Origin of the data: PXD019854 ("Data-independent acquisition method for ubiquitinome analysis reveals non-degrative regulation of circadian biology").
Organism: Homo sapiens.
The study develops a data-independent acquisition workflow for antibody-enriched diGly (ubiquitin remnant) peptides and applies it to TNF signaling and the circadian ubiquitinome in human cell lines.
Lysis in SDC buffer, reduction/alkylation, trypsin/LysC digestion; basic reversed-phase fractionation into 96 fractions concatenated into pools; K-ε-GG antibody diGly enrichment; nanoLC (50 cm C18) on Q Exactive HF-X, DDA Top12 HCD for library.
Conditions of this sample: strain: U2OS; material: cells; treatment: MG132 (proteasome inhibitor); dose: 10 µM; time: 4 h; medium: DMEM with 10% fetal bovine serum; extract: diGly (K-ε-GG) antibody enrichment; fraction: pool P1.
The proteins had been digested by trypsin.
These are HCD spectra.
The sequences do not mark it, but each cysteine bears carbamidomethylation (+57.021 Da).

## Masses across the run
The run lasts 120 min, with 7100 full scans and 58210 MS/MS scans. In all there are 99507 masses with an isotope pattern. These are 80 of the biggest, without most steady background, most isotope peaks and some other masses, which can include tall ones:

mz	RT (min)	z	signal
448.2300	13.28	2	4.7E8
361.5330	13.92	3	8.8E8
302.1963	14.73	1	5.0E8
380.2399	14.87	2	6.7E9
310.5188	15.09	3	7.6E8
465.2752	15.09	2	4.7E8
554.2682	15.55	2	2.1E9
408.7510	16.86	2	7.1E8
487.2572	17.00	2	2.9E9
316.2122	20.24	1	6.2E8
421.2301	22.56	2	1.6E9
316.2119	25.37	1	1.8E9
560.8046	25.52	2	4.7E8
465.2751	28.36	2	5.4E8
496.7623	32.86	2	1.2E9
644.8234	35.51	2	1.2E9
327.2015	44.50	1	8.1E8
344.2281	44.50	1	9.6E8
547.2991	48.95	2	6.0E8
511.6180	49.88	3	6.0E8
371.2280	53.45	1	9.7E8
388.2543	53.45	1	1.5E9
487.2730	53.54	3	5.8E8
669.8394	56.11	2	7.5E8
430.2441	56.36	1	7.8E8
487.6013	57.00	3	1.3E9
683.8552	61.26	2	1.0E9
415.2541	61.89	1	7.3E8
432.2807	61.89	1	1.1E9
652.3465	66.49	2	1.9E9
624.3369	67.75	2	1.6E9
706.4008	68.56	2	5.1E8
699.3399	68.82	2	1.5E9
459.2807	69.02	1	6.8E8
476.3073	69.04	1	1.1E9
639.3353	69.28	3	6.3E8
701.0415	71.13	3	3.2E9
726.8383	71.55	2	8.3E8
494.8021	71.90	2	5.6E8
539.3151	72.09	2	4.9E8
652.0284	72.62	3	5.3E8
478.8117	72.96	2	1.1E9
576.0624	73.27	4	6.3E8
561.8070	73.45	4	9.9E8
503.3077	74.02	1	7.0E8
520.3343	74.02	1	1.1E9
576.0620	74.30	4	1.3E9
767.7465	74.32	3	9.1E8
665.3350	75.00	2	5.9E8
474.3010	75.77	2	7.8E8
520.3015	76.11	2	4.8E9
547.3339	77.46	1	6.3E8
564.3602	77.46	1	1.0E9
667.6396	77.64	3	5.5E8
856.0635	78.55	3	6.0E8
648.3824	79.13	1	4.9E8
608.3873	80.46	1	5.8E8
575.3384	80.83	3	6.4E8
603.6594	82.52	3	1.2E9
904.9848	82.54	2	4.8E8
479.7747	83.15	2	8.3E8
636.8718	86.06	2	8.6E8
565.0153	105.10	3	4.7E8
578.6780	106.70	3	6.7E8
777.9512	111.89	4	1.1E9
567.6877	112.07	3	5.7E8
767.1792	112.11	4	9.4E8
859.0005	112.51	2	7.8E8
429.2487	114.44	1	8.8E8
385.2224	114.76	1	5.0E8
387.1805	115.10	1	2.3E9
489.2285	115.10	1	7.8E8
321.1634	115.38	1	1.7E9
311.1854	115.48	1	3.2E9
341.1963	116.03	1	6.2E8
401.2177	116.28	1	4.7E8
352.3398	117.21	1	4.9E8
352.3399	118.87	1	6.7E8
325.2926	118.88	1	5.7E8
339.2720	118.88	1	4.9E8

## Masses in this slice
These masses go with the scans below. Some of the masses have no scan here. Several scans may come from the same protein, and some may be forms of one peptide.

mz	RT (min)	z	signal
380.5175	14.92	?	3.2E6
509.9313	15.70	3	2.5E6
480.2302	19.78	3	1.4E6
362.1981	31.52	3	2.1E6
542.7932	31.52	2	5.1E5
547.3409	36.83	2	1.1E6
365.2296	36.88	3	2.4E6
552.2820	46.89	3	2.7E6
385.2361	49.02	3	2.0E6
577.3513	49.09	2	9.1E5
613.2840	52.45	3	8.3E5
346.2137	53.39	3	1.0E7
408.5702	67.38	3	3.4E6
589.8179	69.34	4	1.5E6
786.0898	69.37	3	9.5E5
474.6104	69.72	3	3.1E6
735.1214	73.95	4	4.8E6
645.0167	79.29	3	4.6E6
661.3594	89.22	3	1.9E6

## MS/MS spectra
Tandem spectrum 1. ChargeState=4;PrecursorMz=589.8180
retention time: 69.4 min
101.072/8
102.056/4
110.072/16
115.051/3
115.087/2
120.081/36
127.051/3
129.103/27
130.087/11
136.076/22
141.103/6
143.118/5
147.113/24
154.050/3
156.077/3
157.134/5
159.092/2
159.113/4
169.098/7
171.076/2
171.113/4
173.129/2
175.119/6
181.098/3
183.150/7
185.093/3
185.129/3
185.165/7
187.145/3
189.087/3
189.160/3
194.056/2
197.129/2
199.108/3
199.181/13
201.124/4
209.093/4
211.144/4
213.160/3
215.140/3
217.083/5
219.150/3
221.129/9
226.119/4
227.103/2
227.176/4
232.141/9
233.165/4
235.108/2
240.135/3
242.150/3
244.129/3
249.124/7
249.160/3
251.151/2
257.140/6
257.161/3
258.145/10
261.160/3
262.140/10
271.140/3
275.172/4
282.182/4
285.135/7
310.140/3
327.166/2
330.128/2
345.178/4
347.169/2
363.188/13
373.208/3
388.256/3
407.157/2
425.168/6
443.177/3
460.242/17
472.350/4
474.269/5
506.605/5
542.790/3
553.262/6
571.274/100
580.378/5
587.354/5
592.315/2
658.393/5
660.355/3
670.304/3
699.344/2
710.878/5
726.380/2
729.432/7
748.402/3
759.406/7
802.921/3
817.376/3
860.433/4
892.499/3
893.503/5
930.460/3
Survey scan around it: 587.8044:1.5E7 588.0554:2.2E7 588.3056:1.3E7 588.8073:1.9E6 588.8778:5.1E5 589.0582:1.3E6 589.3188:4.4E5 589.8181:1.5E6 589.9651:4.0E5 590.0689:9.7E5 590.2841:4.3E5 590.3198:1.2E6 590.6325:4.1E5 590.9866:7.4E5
Top hit: LPALK[+114.0429]DSPTQEREELFIQK [very strong, 99%]
Source protein: Serine/threonine-protein phosphatase 2A 56 kDa regulatory subunit delta isoform (PPP2R5D, Q14738)
Assigned peaks: 101.07: immonium Q; 102.06: immonium E; 120.08: immonium F; 129.10: y1-H2O; 130.09: y1-NH3; 147.11: y1; 183.15: a2; 211.14: b2; 257.16: y2-H2O; 258.15: y2-NH3; 275.17: y2; 282.18: b3; 327.17: PTQ internal; 388.26: y3; 506.61: y12³⁺; 660.36: y10²⁺; 710.88: y11²⁺; 726.38: PALK[+114.0429]DS internal; 748.40: y18³⁺; 759.41: y12²⁺; 802.92: y13²⁺; 860.43: y14²⁺

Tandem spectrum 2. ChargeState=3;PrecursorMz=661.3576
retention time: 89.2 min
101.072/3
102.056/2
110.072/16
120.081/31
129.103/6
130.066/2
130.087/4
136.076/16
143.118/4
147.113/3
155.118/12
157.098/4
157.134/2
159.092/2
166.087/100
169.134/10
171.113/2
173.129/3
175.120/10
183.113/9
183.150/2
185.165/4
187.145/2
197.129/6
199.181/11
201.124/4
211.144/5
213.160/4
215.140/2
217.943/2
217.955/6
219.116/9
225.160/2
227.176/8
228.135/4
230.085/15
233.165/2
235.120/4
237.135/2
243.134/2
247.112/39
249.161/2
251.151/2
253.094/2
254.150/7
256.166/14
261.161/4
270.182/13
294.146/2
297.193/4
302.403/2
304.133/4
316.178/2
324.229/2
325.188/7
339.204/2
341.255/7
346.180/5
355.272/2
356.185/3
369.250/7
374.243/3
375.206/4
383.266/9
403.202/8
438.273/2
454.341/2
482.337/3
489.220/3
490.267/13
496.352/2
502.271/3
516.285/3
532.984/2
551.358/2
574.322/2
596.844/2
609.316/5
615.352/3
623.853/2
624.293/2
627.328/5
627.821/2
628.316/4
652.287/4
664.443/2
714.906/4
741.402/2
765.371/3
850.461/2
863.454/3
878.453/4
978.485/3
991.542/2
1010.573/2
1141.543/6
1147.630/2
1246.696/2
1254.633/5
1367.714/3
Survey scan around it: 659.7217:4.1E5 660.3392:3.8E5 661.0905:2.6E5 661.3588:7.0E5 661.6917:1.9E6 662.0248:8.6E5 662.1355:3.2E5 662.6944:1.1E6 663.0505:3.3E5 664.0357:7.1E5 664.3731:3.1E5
Top hit: VM[+15.9949]VGVIILYDHVHPVGAF [very strong, 99%]
Source protein: CYFIP-related Rac1 interactor B (CYRIB, Q9NUQ9) (or a close relative)
Assigned peaks: 110.07: immonium H; 120.08: immonium F; 129.10: VG-CO internal; 136.08: immonium Y; 157.10: VG internal; 166.09: y1; 169.13: PV-CO internal; 183.11: b2-CH4SO; 185.17: VI-CO internal; 197.13: PV internal; 199.18: II-CO internal; 213.16: VI internal; 219.12: a2; 227.18: II internal; 228.14: VGA internal; 235.12: HP internal; 237.14: HV internal; 247.11: b2; 253.09: DH internal; 254.15: PVG internal; 256.17: VGV internal; 270.18: GVI internal; 294.15: y3; 304.13: M[+15.9949]VG internal; 325.19: PVGA internal; 339.20: b4-CH4SO; 346.18: b3; 369.25: VGVI internal; 375.21: y4-H2O; 383.27: GVII internal; 403.20: b4; 438.27: b5-CH4SO; 489.22: DHVH internal; 490.27: y5; 502.27: b5; 551.36: b6-CH4SO; 615.35: b6; 627.33: y6; 627.82: y11²⁺; 664.44: b7-CH4SO; 863.45: y8; 978.49: y9; 1141.54: y10; 1254.63: y11; 1367.71: y12

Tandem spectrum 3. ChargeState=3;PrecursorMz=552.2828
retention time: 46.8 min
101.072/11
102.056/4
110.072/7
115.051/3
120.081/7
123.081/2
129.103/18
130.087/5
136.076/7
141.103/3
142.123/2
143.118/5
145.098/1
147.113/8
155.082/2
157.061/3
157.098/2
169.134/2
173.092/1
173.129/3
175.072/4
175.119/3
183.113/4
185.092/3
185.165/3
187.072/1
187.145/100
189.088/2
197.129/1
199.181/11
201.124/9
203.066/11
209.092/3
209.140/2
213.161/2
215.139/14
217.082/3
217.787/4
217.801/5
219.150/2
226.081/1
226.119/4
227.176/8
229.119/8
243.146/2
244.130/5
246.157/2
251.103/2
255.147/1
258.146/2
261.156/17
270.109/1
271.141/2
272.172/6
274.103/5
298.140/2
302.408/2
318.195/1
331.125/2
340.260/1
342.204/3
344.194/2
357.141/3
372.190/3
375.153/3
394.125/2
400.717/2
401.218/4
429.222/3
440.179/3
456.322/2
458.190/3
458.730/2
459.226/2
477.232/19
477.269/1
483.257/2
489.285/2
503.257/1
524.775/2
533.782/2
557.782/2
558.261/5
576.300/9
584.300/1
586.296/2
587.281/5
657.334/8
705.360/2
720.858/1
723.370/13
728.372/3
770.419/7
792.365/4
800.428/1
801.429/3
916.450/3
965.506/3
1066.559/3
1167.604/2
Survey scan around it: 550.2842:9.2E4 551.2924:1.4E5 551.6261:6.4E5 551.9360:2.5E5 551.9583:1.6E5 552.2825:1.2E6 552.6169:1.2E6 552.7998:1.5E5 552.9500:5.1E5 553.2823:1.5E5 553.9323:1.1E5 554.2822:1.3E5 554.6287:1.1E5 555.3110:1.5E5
Top hit: TLSDATTK[+114.0429]FVSENK [very strong, 99%]
Source protein: CYFIP-related Rac1 interactor B (CYRIB, Q9NUQ9)
Assigned peaks: 102.06: immonium E; 120.08: immonium F; 129.10: y1-H2O; 130.09: y1-NH3; 145.10: AT-CO internal; 147.11: y1; 155.08: AT-H2O internal; 173.09: AT internal; 173.13: LS-CO internal; 175.07: SD-CO internal; 183.11: LS-H2O internal; 187.07: DA internal; 187.15: a2; 189.09: SE-CO internal; 197.13: b2-H2O; 201.12: LS internal; 203.07: SD internal; 215.14: b2; 217.08: SE internal; 243.15: y2-H2O; 244.13: y2-NH3; 261.16: y2; 274.10: SDA internal; 331.13: SEN internal; 344.19: TK[+114.0429] internal; 372.19: y3-H2O; 375.15: SDAT internal; 459.23: y4-H2O; 477.23: y4; 483.26: y7²⁺; 489.29: K[+114.0429]FV internal; 524.78: y8-H2O²⁺; 533.78: y8²⁺; 576.30: y5; 584.30: y9²⁺; 705.36: y6-H2O; 720.86: y12²⁺; 723.37: y6; 965.51: y7; 1066.56: y8; 1167.60: y9

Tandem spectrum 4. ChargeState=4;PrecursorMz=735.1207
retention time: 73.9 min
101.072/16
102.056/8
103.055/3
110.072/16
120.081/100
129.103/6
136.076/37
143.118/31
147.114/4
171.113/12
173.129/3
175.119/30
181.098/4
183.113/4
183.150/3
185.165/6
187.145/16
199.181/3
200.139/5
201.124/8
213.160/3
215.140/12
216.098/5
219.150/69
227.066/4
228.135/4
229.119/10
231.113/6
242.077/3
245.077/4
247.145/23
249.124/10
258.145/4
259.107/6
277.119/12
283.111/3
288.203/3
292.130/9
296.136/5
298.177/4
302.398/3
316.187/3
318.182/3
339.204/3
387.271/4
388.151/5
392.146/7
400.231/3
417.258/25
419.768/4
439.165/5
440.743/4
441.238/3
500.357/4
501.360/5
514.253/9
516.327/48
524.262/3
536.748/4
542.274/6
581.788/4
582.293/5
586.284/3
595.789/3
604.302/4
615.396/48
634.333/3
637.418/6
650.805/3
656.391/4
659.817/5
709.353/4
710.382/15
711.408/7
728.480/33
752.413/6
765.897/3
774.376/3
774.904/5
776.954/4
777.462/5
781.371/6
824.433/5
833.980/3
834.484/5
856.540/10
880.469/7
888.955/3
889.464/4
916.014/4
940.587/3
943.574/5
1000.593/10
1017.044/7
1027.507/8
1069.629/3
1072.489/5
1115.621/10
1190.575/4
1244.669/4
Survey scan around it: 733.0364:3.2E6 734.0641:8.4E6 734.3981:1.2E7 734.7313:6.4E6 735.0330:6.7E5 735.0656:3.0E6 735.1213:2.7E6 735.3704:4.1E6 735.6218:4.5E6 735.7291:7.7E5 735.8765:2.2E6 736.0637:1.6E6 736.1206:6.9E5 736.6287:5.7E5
Top hit: FVASHPIQM[+15.9949]YQVEFEDGSQLVVK[+114.0429]R [very strong, 99%]
Source protein: Lysine-specific demethylase 4A (KDM4A, O75164)
Assigned peaks: 101.07: immonium Q; 102.06: immonium E; 110.07: immonium H; 120.08: immonium F; 136.08: immonium Y; 143.12: VA-CO internal; 171.11: VA internal; 175.12: y1; 185.17: LV-CO internal; 200.14: QV-CO internal; 201.12: VE-CO internal; 213.16: LV internal; 216.10: SQ internal; 219.15: a2; 227.07: ED-H2O internal; 228.14: QV internal; 229.12: VE internal; 245.08: ED internal; 247.15: b2; 249.12: EF-CO internal; 258.15: VAS internal; 259.11: EF-H2O internal; 277.12: EF internal; 292.13: YQ internal; 296.14: ASH internal; 318.18: b3; 339.20: PIQ internal; 388.15: DGSQ internal; 392.15: FED internal; 400.23: y2-NH3; 417.26: y2; 439.17: QM[+15.9949]Y internal; 440.74: b8²⁺; 514.25: b9²⁺; 516.33: y3; 524.26: b5-H2O; 542.27: b5; 595.79: b10²⁺; 615.40: y4; 659.82: b11²⁺; 709.35: b12²⁺; 728.48: y5; 752.41: b7; 856.54: y6; 880.47: b8; 943.57: y7; 1000.59: y8; 1027.51: b9; 1115.62: y9; 1190.58: b10; 1244.67: y10

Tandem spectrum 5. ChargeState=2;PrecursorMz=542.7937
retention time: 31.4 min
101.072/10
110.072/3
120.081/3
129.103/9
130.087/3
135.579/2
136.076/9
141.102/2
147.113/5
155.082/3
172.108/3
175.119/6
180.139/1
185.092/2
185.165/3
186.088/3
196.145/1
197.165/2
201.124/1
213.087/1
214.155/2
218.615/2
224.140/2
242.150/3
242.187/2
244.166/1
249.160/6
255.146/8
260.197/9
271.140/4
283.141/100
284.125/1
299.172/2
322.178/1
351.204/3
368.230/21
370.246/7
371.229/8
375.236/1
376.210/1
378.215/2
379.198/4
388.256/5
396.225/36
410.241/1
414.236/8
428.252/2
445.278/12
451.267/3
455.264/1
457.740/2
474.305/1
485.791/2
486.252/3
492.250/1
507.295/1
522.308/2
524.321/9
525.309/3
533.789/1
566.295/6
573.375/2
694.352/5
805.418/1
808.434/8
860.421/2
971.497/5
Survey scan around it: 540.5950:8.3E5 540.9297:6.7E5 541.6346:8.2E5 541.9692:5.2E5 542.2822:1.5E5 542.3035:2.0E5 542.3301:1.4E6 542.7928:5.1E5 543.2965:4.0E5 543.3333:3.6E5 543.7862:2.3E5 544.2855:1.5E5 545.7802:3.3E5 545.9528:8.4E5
Top hit: IYK[+114.0429]DYIR [strong, 85%]
Source protein: Bone morphogenetic protein 7 (BMP7, P18075)
Assigned peaks: 136.08: immonium Y; 175.12: y1; 249.16: a2; 451.27: y3; 486.25: y6²⁺; 533.79: parent-H2O²⁺; 566.30: y4; 808.43: y5; 971.50: y6

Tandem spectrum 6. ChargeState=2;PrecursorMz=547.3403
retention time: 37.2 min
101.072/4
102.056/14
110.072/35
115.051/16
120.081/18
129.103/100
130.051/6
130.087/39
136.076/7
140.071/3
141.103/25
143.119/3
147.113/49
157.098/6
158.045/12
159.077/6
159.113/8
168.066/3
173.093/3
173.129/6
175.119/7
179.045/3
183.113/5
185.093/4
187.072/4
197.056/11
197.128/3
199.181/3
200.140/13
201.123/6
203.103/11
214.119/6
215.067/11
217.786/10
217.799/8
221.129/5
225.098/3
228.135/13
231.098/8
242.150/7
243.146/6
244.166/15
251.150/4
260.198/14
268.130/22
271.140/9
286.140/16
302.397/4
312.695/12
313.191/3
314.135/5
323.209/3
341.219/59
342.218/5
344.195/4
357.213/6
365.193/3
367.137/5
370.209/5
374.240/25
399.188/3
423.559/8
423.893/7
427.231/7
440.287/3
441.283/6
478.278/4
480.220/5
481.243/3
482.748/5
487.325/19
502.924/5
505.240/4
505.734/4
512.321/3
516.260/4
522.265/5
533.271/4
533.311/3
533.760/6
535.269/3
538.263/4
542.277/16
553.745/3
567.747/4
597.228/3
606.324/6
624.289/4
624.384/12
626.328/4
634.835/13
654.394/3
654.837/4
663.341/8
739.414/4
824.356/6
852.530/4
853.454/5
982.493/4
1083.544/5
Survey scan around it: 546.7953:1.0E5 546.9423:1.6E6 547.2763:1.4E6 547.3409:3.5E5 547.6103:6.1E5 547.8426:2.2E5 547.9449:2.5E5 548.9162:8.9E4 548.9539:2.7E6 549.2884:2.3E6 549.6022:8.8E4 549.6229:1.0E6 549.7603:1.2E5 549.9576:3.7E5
Top hit: AGLAK[+114.0429]VVPPK [very strong, 99%]
Source protein: Lysine-specific demethylase 4A (KDM4A, O75164)
Assigned peaks: 101.07: a2; 129.10: y1-H2O; 130.09: y1-NH3; 147.11: y1; 242.15: b3; 244.17: y2; 313.19: b4; 323.21: y3-H2O; 341.22: y3; 440.29: y4; 654.39: b6; 852.53: y7

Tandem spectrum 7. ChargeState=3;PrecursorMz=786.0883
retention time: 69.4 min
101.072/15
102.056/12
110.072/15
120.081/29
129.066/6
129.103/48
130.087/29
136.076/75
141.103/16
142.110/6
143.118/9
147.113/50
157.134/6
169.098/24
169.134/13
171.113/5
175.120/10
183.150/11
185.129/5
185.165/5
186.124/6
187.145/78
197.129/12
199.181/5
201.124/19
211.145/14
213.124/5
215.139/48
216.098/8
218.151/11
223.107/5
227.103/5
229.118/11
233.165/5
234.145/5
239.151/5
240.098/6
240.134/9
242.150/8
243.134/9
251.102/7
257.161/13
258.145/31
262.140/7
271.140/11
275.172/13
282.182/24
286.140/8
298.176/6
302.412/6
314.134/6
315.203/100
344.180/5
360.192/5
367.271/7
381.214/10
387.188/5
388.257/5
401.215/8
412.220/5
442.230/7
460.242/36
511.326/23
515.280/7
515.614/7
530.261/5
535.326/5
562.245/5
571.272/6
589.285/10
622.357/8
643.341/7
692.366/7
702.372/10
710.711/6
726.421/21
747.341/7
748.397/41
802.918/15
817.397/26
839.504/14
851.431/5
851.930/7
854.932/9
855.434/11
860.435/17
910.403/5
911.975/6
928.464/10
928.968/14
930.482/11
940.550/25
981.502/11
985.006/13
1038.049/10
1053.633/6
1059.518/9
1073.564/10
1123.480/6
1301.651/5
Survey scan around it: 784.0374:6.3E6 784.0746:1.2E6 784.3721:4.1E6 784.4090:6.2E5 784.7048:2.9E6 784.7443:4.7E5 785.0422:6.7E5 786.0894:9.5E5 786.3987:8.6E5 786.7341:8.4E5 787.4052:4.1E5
Same neutral mass as scan 1, in a different charge state and at about the same time. Shared peaks include that scan's b2, b3, y1, y2, y3, y13²⁺, y14²⁺ and y18³⁺.
Top hit: LPALK[+114.0429]DSPTQEREELFIQK [very strong, 99%]
Source protein: Serine/threonine-protein phosphatase 2A 56 kDa regulatory subunit delta isoform (PPP2R5D, Q14738)
Assigned peaks: 101.07: immonium Q; 102.06: immonium E; 120.08: immonium F; 129.10: y1-H2O; 130.09: y1-NH3; 147.11: y1; 183.15: a2; 211.15: b2; 257.16: y2-H2O; 258.15: y2-NH3; 275.17: y2; 282.18: b3; 286.14: SPT internal; 388.26: y3; 535.33: y4; 692.37: y16³⁺; 748.40: y18³⁺; 802.92: y13²⁺; 851.43: y14-H2O²⁺; 851.93: y14-H2O²⁺ iso1; 854.93: b14²⁺; 855.43: b14²⁺ iso1; 860.44: y14²⁺; 981.50: y15²⁺; 985.01: b16²⁺; 1038.05: y16²⁺; 1073.56: y17²⁺

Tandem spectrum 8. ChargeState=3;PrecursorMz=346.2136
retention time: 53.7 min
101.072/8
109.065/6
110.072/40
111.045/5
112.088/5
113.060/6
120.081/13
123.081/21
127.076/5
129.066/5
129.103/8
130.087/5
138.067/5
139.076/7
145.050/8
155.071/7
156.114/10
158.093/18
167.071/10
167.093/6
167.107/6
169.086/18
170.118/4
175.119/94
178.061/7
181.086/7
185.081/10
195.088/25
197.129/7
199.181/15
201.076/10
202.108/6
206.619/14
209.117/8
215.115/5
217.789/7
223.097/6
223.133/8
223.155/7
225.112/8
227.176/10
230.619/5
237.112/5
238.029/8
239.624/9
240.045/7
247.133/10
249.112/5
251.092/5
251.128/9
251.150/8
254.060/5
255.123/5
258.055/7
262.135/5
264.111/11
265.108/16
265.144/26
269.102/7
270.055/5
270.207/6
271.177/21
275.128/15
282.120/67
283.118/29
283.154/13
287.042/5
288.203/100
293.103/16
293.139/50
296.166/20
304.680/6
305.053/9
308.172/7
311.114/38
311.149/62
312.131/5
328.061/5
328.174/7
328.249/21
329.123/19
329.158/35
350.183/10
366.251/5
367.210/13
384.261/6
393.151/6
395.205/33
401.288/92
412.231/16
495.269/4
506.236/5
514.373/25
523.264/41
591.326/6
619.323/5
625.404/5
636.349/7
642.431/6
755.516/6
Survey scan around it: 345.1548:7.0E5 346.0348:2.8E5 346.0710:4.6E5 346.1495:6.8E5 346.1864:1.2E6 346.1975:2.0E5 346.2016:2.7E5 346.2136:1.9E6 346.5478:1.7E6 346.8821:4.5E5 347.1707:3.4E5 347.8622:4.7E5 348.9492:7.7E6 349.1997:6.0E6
Top hit: not identified

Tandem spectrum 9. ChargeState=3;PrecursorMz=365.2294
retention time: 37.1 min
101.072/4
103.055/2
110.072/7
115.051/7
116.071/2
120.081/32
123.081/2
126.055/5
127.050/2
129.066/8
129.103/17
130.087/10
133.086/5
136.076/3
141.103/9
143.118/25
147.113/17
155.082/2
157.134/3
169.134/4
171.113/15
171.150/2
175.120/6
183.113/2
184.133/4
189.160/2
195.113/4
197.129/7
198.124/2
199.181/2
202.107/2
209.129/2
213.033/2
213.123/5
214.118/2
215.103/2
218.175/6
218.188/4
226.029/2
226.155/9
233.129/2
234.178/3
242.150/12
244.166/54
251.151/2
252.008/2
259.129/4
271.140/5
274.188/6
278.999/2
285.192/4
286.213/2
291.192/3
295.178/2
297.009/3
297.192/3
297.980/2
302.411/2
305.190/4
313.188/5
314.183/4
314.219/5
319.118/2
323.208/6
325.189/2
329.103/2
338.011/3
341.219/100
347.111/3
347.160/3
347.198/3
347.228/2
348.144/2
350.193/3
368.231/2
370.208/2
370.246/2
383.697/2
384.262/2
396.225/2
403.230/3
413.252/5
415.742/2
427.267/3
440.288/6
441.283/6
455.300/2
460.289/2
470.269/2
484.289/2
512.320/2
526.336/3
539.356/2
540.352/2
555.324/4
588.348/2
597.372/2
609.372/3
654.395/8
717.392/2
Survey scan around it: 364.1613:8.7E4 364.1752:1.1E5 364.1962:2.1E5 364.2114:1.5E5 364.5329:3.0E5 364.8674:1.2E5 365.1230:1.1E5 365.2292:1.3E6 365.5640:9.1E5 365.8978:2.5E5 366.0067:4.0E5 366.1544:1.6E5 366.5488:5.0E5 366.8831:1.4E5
Same neutral mass as scan 6, in a different charge state and at about the same time. Shared peaks include that scan's b3, b4, b6, y1, y2, y3 and y4.
Top hit: AGLAK[+114.0429]VVPPK [very strong, 99%]
Source protein: Lysine-specific demethylase 4A (KDM4A, O75164)
Assigned peaks: 101.07: a2; 129.07: b2; 129.10: y1-H2O; 130.09: y1-NH3; 147.11: y1; 169.13: VP-CO internal; 171.11: y3²⁺; 195.11: PP internal; 197.13: VP internal; 226.16: y2-H2O; 242.15: b3; 244.17: y2; 285.19: a4; 295.18: b4-H2O; 313.19: b4; 314.18: AK[+114.0429] internal; 323.21: y3-H2O; 341.22: y3; 368.23: b7-H2O²⁺; 413.25: AK[+114.0429]V internal; 427.27: LAK[+114.0429] internal; 440.29: y4; 441.28: K[+114.0429]VV internal; 484.29: GLAK[+114.0429] internal; 512.32: AK[+114.0429]VV internal; 526.34: LAK[+114.0429]V internal; 539.36: y5; 555.32: b5; 654.40: b6

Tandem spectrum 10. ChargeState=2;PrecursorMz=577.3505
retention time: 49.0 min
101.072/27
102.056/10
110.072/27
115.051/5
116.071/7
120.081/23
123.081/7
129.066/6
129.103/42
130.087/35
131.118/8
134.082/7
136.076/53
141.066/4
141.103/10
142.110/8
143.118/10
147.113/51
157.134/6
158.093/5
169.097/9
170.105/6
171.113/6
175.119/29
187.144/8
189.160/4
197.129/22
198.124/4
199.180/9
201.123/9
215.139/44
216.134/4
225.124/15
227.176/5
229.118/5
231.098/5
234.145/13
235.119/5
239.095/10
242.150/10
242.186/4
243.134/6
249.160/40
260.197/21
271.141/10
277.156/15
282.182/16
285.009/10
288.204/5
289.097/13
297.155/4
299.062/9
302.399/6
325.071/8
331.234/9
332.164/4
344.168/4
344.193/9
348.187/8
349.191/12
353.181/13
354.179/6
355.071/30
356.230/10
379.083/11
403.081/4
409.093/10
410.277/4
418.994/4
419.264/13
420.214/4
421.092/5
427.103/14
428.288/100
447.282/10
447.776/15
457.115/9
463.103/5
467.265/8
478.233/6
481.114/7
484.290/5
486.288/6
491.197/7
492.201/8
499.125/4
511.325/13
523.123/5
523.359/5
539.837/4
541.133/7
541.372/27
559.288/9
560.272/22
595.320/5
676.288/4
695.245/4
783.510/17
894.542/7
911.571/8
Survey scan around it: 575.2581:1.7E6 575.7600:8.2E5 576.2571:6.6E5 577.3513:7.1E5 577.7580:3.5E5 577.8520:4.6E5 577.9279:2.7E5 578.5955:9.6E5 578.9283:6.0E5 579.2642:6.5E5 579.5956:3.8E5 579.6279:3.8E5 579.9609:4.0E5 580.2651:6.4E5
Top hit: ELQK[+114.0429]LPALK [very strong, 99%]
Source protein: Serine/threonine-protein phosphatase 2A 56 kDa regulatory subunit delta isoform (PPP2R5D, Q14738)
Assigned peaks: 101.07: immonium Q; 102.06: a1; 129.10: y1-H2O; 130.09: y1-NH3; 147.11: y1; 215.14: a2; 225.12: b2-H2O; 242.19: y2-H2O; 243.13: b2; 260.20: y2; 282.18: LPA internal; 331.23: y3; 353.18: b3-H2O; 410.28: y4-H2O; 428.29: y4; 447.78: y7-NH3²⁺; 484.29: LQK[+114.0429] internal; 541.37: y5; 595.32: b4-H2O; 783.51: y6; 894.54: y7-NH3; 911.57: y7

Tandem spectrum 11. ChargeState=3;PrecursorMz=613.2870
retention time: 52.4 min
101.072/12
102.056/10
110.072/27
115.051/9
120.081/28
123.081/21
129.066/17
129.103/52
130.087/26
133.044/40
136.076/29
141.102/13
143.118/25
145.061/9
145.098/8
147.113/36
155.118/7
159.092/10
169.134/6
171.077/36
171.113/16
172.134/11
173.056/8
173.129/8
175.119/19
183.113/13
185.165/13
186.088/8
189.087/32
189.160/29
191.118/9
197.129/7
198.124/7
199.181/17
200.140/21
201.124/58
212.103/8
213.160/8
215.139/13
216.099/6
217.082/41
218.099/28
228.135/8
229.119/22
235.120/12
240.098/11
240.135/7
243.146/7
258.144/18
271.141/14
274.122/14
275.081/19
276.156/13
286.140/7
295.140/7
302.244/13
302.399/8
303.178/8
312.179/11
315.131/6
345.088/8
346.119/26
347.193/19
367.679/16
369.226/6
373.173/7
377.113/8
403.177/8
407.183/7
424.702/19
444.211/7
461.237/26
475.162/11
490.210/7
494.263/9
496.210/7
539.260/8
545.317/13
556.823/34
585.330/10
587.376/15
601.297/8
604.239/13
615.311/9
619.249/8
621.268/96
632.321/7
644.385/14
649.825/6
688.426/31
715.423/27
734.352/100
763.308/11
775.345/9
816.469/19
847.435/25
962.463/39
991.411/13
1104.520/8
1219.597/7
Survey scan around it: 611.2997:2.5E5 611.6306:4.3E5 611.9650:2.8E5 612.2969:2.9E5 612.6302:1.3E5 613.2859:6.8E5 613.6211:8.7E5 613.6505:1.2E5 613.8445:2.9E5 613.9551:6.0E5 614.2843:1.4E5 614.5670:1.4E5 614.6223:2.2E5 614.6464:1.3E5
Top hit: TDCK[+114.0429]SGIDIICNAEK [very strong, 99%]
Source protein: Zinc finger protein 654 (ZNF654, Q8IZM8)
Assigned peaks: 102.06: immonium E; 129.10: y1-H2O; 130.09: y1-NH3; 133.04: immonium C(cam); 147.11: y1; 189.09: a2; 217.08: b2; 258.14: y2-H2O; 276.16: y2; 286.14: GID internal; 315.13: NAE internal; 346.12: CNA internal; 347.19: y3; 367.68: y6²⁺; 373.17: SGID internal; 377.11: b3; 444.21: y4-NH3; 461.24: y4; 475.16: CNAE internal; 490.21: CK[+114.0429]S internal; 496.21: b8²⁺; 601.30: y11-H2O²⁺; 604.24: y5-NH3; 619.25: b4; 621.27: y5; 734.35: y6; 763.31: b6; 847.44: y7; 962.46: y8; 991.41: b8; 1219.60: y11

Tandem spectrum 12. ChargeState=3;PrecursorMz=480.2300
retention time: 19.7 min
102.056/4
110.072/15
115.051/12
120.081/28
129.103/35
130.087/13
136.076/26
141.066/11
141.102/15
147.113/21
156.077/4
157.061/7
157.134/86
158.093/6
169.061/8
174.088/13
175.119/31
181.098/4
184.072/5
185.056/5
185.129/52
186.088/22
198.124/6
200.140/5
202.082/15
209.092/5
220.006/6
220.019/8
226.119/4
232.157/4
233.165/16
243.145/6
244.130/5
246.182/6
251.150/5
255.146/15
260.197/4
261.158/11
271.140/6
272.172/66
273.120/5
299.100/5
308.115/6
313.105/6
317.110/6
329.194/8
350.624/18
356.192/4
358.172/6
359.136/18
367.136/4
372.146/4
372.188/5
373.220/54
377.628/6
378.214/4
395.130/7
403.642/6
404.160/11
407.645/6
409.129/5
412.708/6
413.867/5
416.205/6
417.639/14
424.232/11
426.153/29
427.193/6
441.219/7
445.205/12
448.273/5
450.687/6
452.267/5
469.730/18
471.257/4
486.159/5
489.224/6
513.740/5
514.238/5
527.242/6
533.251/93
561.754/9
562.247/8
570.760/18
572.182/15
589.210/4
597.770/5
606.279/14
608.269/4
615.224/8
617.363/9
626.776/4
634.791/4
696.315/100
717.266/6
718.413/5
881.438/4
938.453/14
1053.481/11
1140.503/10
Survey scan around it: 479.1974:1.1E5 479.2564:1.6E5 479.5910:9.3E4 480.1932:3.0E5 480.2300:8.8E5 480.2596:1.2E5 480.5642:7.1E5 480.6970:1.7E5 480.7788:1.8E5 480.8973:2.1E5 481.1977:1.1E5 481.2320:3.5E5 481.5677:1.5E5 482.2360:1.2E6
Top hit: IANSDK[+114.0429]YCTPR [very strong, 99%]
Source protein: Lysine-specific demethylase 4A (KDM4A, O75164)
Assigned peaks: 136.08: immonium Y; 157.13: a2; 158.09: y1-NH3; 174.09: NS-CO internal; 175.12: y1; 184.07: NS-H2O internal; 185.13: b2; 186.09: AN internal; 202.08: NS internal; 255.15: y2-NH3; 272.17: y2; 273.12: ANS internal; 299.10: NSD-H2O internal; 317.11: NSD internal; 356.19: y3-NH3; 358.17: DK[+114.0429] internal; 359.14: CTP internal; 372.19: b6²⁺; 373.22: y3; 445.21: b7-NH3²⁺; 469.73: y6²⁺; 527.24: y7²⁺; 533.25: y4; 561.75: y8-H2O²⁺; 562.25: y8-NH3²⁺; 570.76: y8²⁺; 608.27: SDK[+114.0429]Y internal; 696.32: y5; 938.45: y6; 1053.48: y7; 1140.50: y8

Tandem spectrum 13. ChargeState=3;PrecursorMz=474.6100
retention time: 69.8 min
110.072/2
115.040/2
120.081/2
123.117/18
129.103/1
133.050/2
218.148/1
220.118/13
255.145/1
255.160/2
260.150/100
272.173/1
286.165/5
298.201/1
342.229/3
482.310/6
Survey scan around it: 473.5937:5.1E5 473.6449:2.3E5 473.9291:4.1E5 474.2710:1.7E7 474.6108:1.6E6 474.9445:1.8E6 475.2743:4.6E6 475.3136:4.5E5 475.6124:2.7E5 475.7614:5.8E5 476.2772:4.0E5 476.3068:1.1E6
Top hit: SPVDVSK[+114.0429]IPLPR [strong, 90%]
Source protein: Lysine-specific demethylase 4A (KDM4A, O75164)
Assigned peaks: 255.15: y2-NH3; 272.17: y2; 298.20: y5²⁺; 482.31: y4

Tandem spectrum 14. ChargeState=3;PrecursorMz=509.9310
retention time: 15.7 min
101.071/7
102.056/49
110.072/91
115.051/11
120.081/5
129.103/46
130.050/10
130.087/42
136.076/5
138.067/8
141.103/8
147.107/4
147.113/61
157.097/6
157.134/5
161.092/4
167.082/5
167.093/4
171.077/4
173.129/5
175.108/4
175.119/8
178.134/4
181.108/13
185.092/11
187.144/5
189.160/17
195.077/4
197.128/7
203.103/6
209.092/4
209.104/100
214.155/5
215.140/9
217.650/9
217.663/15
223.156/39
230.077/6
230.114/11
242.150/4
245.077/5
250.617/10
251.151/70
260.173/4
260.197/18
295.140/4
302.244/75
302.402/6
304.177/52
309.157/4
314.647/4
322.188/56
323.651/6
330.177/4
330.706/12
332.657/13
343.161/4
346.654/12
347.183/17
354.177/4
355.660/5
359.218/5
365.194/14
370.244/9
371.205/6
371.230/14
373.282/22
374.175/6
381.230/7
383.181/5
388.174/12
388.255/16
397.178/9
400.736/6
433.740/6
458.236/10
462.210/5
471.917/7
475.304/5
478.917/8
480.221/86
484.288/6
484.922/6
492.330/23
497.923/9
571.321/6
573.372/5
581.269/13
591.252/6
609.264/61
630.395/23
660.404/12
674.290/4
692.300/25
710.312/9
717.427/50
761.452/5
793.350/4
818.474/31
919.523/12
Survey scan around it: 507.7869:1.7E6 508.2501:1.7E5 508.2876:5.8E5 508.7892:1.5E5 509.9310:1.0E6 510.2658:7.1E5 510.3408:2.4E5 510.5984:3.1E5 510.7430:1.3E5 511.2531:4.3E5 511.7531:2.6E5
Top hit: HLNDETTSK[+114.0429]QIK [very strong, 99%]
Source protein: CYFIP-related Rac1 interactor B (CYRIB, Q9NUQ9)
Assigned peaks: 101.07: immonium Q; 102.06: immonium E; 110.07: immonium H; 129.10: y1-H2O; 130.09: y1-NH3; 147.11: y1; 175.11: TT-CO internal; 185.09: TT-H2O internal; 203.10: TT internal; 214.16: QI-CO internal; 223.16: a2; 230.08: ND internal; 242.15: QI internal; 245.08: DE internal; 251.15: b2; 260.20: y2; 330.18: SK[+114.0429] internal; 343.16: LND internal; 346.65: b6-H2O²⁺; 347.18: b3-H2O; 355.66: b6²⁺; 359.22: y5²⁺; 365.19: b3; 370.24: y3-H2O; 371.21: K[+114.0429]Q internal; 371.23: y3-NH3; 388.26: y3; 397.18: b7-H2O²⁺; 400.74: y6-H2O²⁺; 458.24: SK[+114.0429]Q internal; 462.21: b4-H2O; 480.22: b4; 484.29: K[+114.0429]QI internal; 571.32: SK[+114.0429]QI internal; 581.27: a5; 591.25: b5-H2O; 609.26: b5; 630.40: y4; 692.30: b6-H2O; 710.31: b6; 717.43: y5; 793.35: b7-H2O; 818.47: y6; 919.52: y7

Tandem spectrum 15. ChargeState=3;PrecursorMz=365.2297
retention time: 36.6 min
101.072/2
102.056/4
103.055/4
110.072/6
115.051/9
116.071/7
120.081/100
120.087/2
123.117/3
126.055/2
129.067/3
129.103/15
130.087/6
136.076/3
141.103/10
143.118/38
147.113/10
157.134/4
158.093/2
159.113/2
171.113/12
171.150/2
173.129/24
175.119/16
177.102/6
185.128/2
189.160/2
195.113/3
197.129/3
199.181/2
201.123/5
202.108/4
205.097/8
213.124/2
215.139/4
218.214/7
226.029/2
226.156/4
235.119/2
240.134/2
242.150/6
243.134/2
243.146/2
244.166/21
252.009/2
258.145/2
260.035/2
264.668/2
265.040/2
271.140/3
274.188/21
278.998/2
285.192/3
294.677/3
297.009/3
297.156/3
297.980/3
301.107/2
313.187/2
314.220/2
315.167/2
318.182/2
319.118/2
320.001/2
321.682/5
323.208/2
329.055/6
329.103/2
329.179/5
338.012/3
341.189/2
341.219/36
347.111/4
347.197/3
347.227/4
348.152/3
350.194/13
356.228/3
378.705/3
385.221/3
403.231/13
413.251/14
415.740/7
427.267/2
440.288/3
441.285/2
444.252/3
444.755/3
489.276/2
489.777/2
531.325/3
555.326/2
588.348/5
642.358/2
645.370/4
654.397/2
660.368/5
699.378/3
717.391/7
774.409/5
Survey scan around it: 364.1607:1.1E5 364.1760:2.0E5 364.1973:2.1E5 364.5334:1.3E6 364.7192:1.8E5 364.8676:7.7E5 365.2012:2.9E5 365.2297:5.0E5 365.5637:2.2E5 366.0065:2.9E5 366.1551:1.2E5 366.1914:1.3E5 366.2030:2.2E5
Same precursor as scan 9. Recurring here: that scan's b4, b5, b6, y1, y2, y3, y3²⁺ and y4.
Top hit: AGLAK[+114.0429]VVPPK [very strong, 99%]
Source protein: Lysine-specific demethylase 4A (KDM4A, O75164)
Assigned peaks: 101.07: a2; 129.07: b2; 129.10: y1-H2O; 130.09: y1-NH3; 147.11: y1; 171.11: y3²⁺; 226.16: y2-H2O; 242.15: b3; 244.17: y2; 285.19: a4; 313.19: b4; 323.21: y3-H2O; 341.22: y3; 440.29: y4; 555.33: b5; 654.40: b6

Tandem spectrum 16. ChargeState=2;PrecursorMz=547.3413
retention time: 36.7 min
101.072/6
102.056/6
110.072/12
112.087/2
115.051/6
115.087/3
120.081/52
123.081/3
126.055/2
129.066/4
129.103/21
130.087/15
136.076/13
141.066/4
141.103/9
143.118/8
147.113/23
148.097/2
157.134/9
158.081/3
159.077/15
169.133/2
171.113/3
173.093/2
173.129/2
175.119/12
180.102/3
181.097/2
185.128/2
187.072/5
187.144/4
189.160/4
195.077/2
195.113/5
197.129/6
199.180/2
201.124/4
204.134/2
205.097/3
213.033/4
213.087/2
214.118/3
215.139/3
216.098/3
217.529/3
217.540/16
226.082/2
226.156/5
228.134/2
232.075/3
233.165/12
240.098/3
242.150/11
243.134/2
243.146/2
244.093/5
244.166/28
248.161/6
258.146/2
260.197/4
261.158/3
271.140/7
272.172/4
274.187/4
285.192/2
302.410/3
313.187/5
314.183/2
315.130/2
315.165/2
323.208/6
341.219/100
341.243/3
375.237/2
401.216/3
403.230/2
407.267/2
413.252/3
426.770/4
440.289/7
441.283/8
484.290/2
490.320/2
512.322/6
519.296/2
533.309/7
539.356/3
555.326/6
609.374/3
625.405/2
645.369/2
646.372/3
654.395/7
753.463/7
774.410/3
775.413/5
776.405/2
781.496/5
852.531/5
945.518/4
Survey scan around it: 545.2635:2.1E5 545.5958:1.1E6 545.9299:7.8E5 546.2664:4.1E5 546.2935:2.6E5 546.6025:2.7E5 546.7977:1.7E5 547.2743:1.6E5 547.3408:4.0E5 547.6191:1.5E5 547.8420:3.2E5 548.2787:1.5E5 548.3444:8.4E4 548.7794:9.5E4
Same neutral mass as scan 15, in a different charge state and at about the same time. The peaks in common include scan 15's b3, b4, b5, b6, y1, y2, y3 and y4.
Top hit: AGLAK[+114.0429]VVPPK [very strong, 99%]
Source protein: Lysine-specific demethylase 4A (KDM4A, O75164)
Assigned peaks: 101.07: a2; 129.07: b2; 129.10: y1-H2O; 130.09: y1-NH3; 147.11: y1; 226.16: y2-H2O; 242.15: b3; 244.17: y2; 285.19: a4; 313.19: b4; 323.21: y3-H2O; 341.22: y3; 413.25: AK[+114.0429]V internal; 426.77: y7²⁺; 440.29: y4; 441.28: K[+114.0429]VV internal; 484.29: GLAK[+114.0429] internal; 512.32: AK[+114.0429]VV internal; 539.36: y5; 555.33: b5; 654.40: b6; 753.46: b7; 781.50: y6; 852.53: y7

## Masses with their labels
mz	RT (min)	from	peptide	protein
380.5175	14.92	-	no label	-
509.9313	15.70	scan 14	HLNDETTSK[+114.0429]QIK	CYRIB
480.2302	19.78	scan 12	IANSDK[+114.0429]YCTPR	KDM4A
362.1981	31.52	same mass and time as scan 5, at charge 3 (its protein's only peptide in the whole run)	IYK[+114.0429]DYIR	BMP7 (rests on one peptide)
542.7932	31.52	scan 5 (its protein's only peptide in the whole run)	IYK[+114.0429]DYIR	BMP7 (rests on one peptide)
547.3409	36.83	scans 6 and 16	AGLAK[+114.0429]VVPPK	KDM4A
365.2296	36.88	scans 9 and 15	AGLAK[+114.0429]VVPPK	KDM4A
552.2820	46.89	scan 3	TLSDATTK[+114.0429]FVSENK	CYRIB
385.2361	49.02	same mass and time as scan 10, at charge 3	ELQK[+114.0429]LPALK	PPP2R5D
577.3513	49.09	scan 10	ELQK[+114.0429]LPALK	PPP2R5D
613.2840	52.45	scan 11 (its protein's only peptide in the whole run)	TDCK[+114.0429]SGIDIICNAEK	ZNF654 (rests on one peptide)
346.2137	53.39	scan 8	no label	-
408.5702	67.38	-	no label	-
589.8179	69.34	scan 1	LPALK[+114.0429]DSPTQEREELFIQK	PPP2R5D
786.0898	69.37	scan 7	LPALK[+114.0429]DSPTQEREELFIQK	PPP2R5D
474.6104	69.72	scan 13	SPVDVSK[+114.0429]IPLPR	KDM4A
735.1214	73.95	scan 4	FVASHPIQM[+15.9949]YQVEFEDGSQLVVK[+114.0429]R	KDM4A
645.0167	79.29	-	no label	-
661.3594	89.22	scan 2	VM[+15.9949]VGVIILYDHVHPVGAF	CYRIB (or a close relative)

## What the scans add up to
- Scans 1, 7 and 10: 2 peptides of Serine/threonine-protein phosphatase 2A 56 kDa regulatory subunit delta isoform (PPP2R5D, Q14738). These scans cover residues 99-121 of its 602 residues.
- Scans 2, 3 and 14: 3 peptides of CYFIP-related Rac1 interactor B (CYRIB, Q9NUQ9). These scans cover residues 200-213, 256-273 and 309-320 of its 324 residues. 1 of the peptides could also come from a close relative.
- Scans 4, 6, 9, 12, 13, 15 and 16: 4 peptides of Lysine-specific demethylase 4A (KDM4A, O75164). These scans cover residues 42-51, 100-110, 814-825 and 977-1000 of its 1064 residues.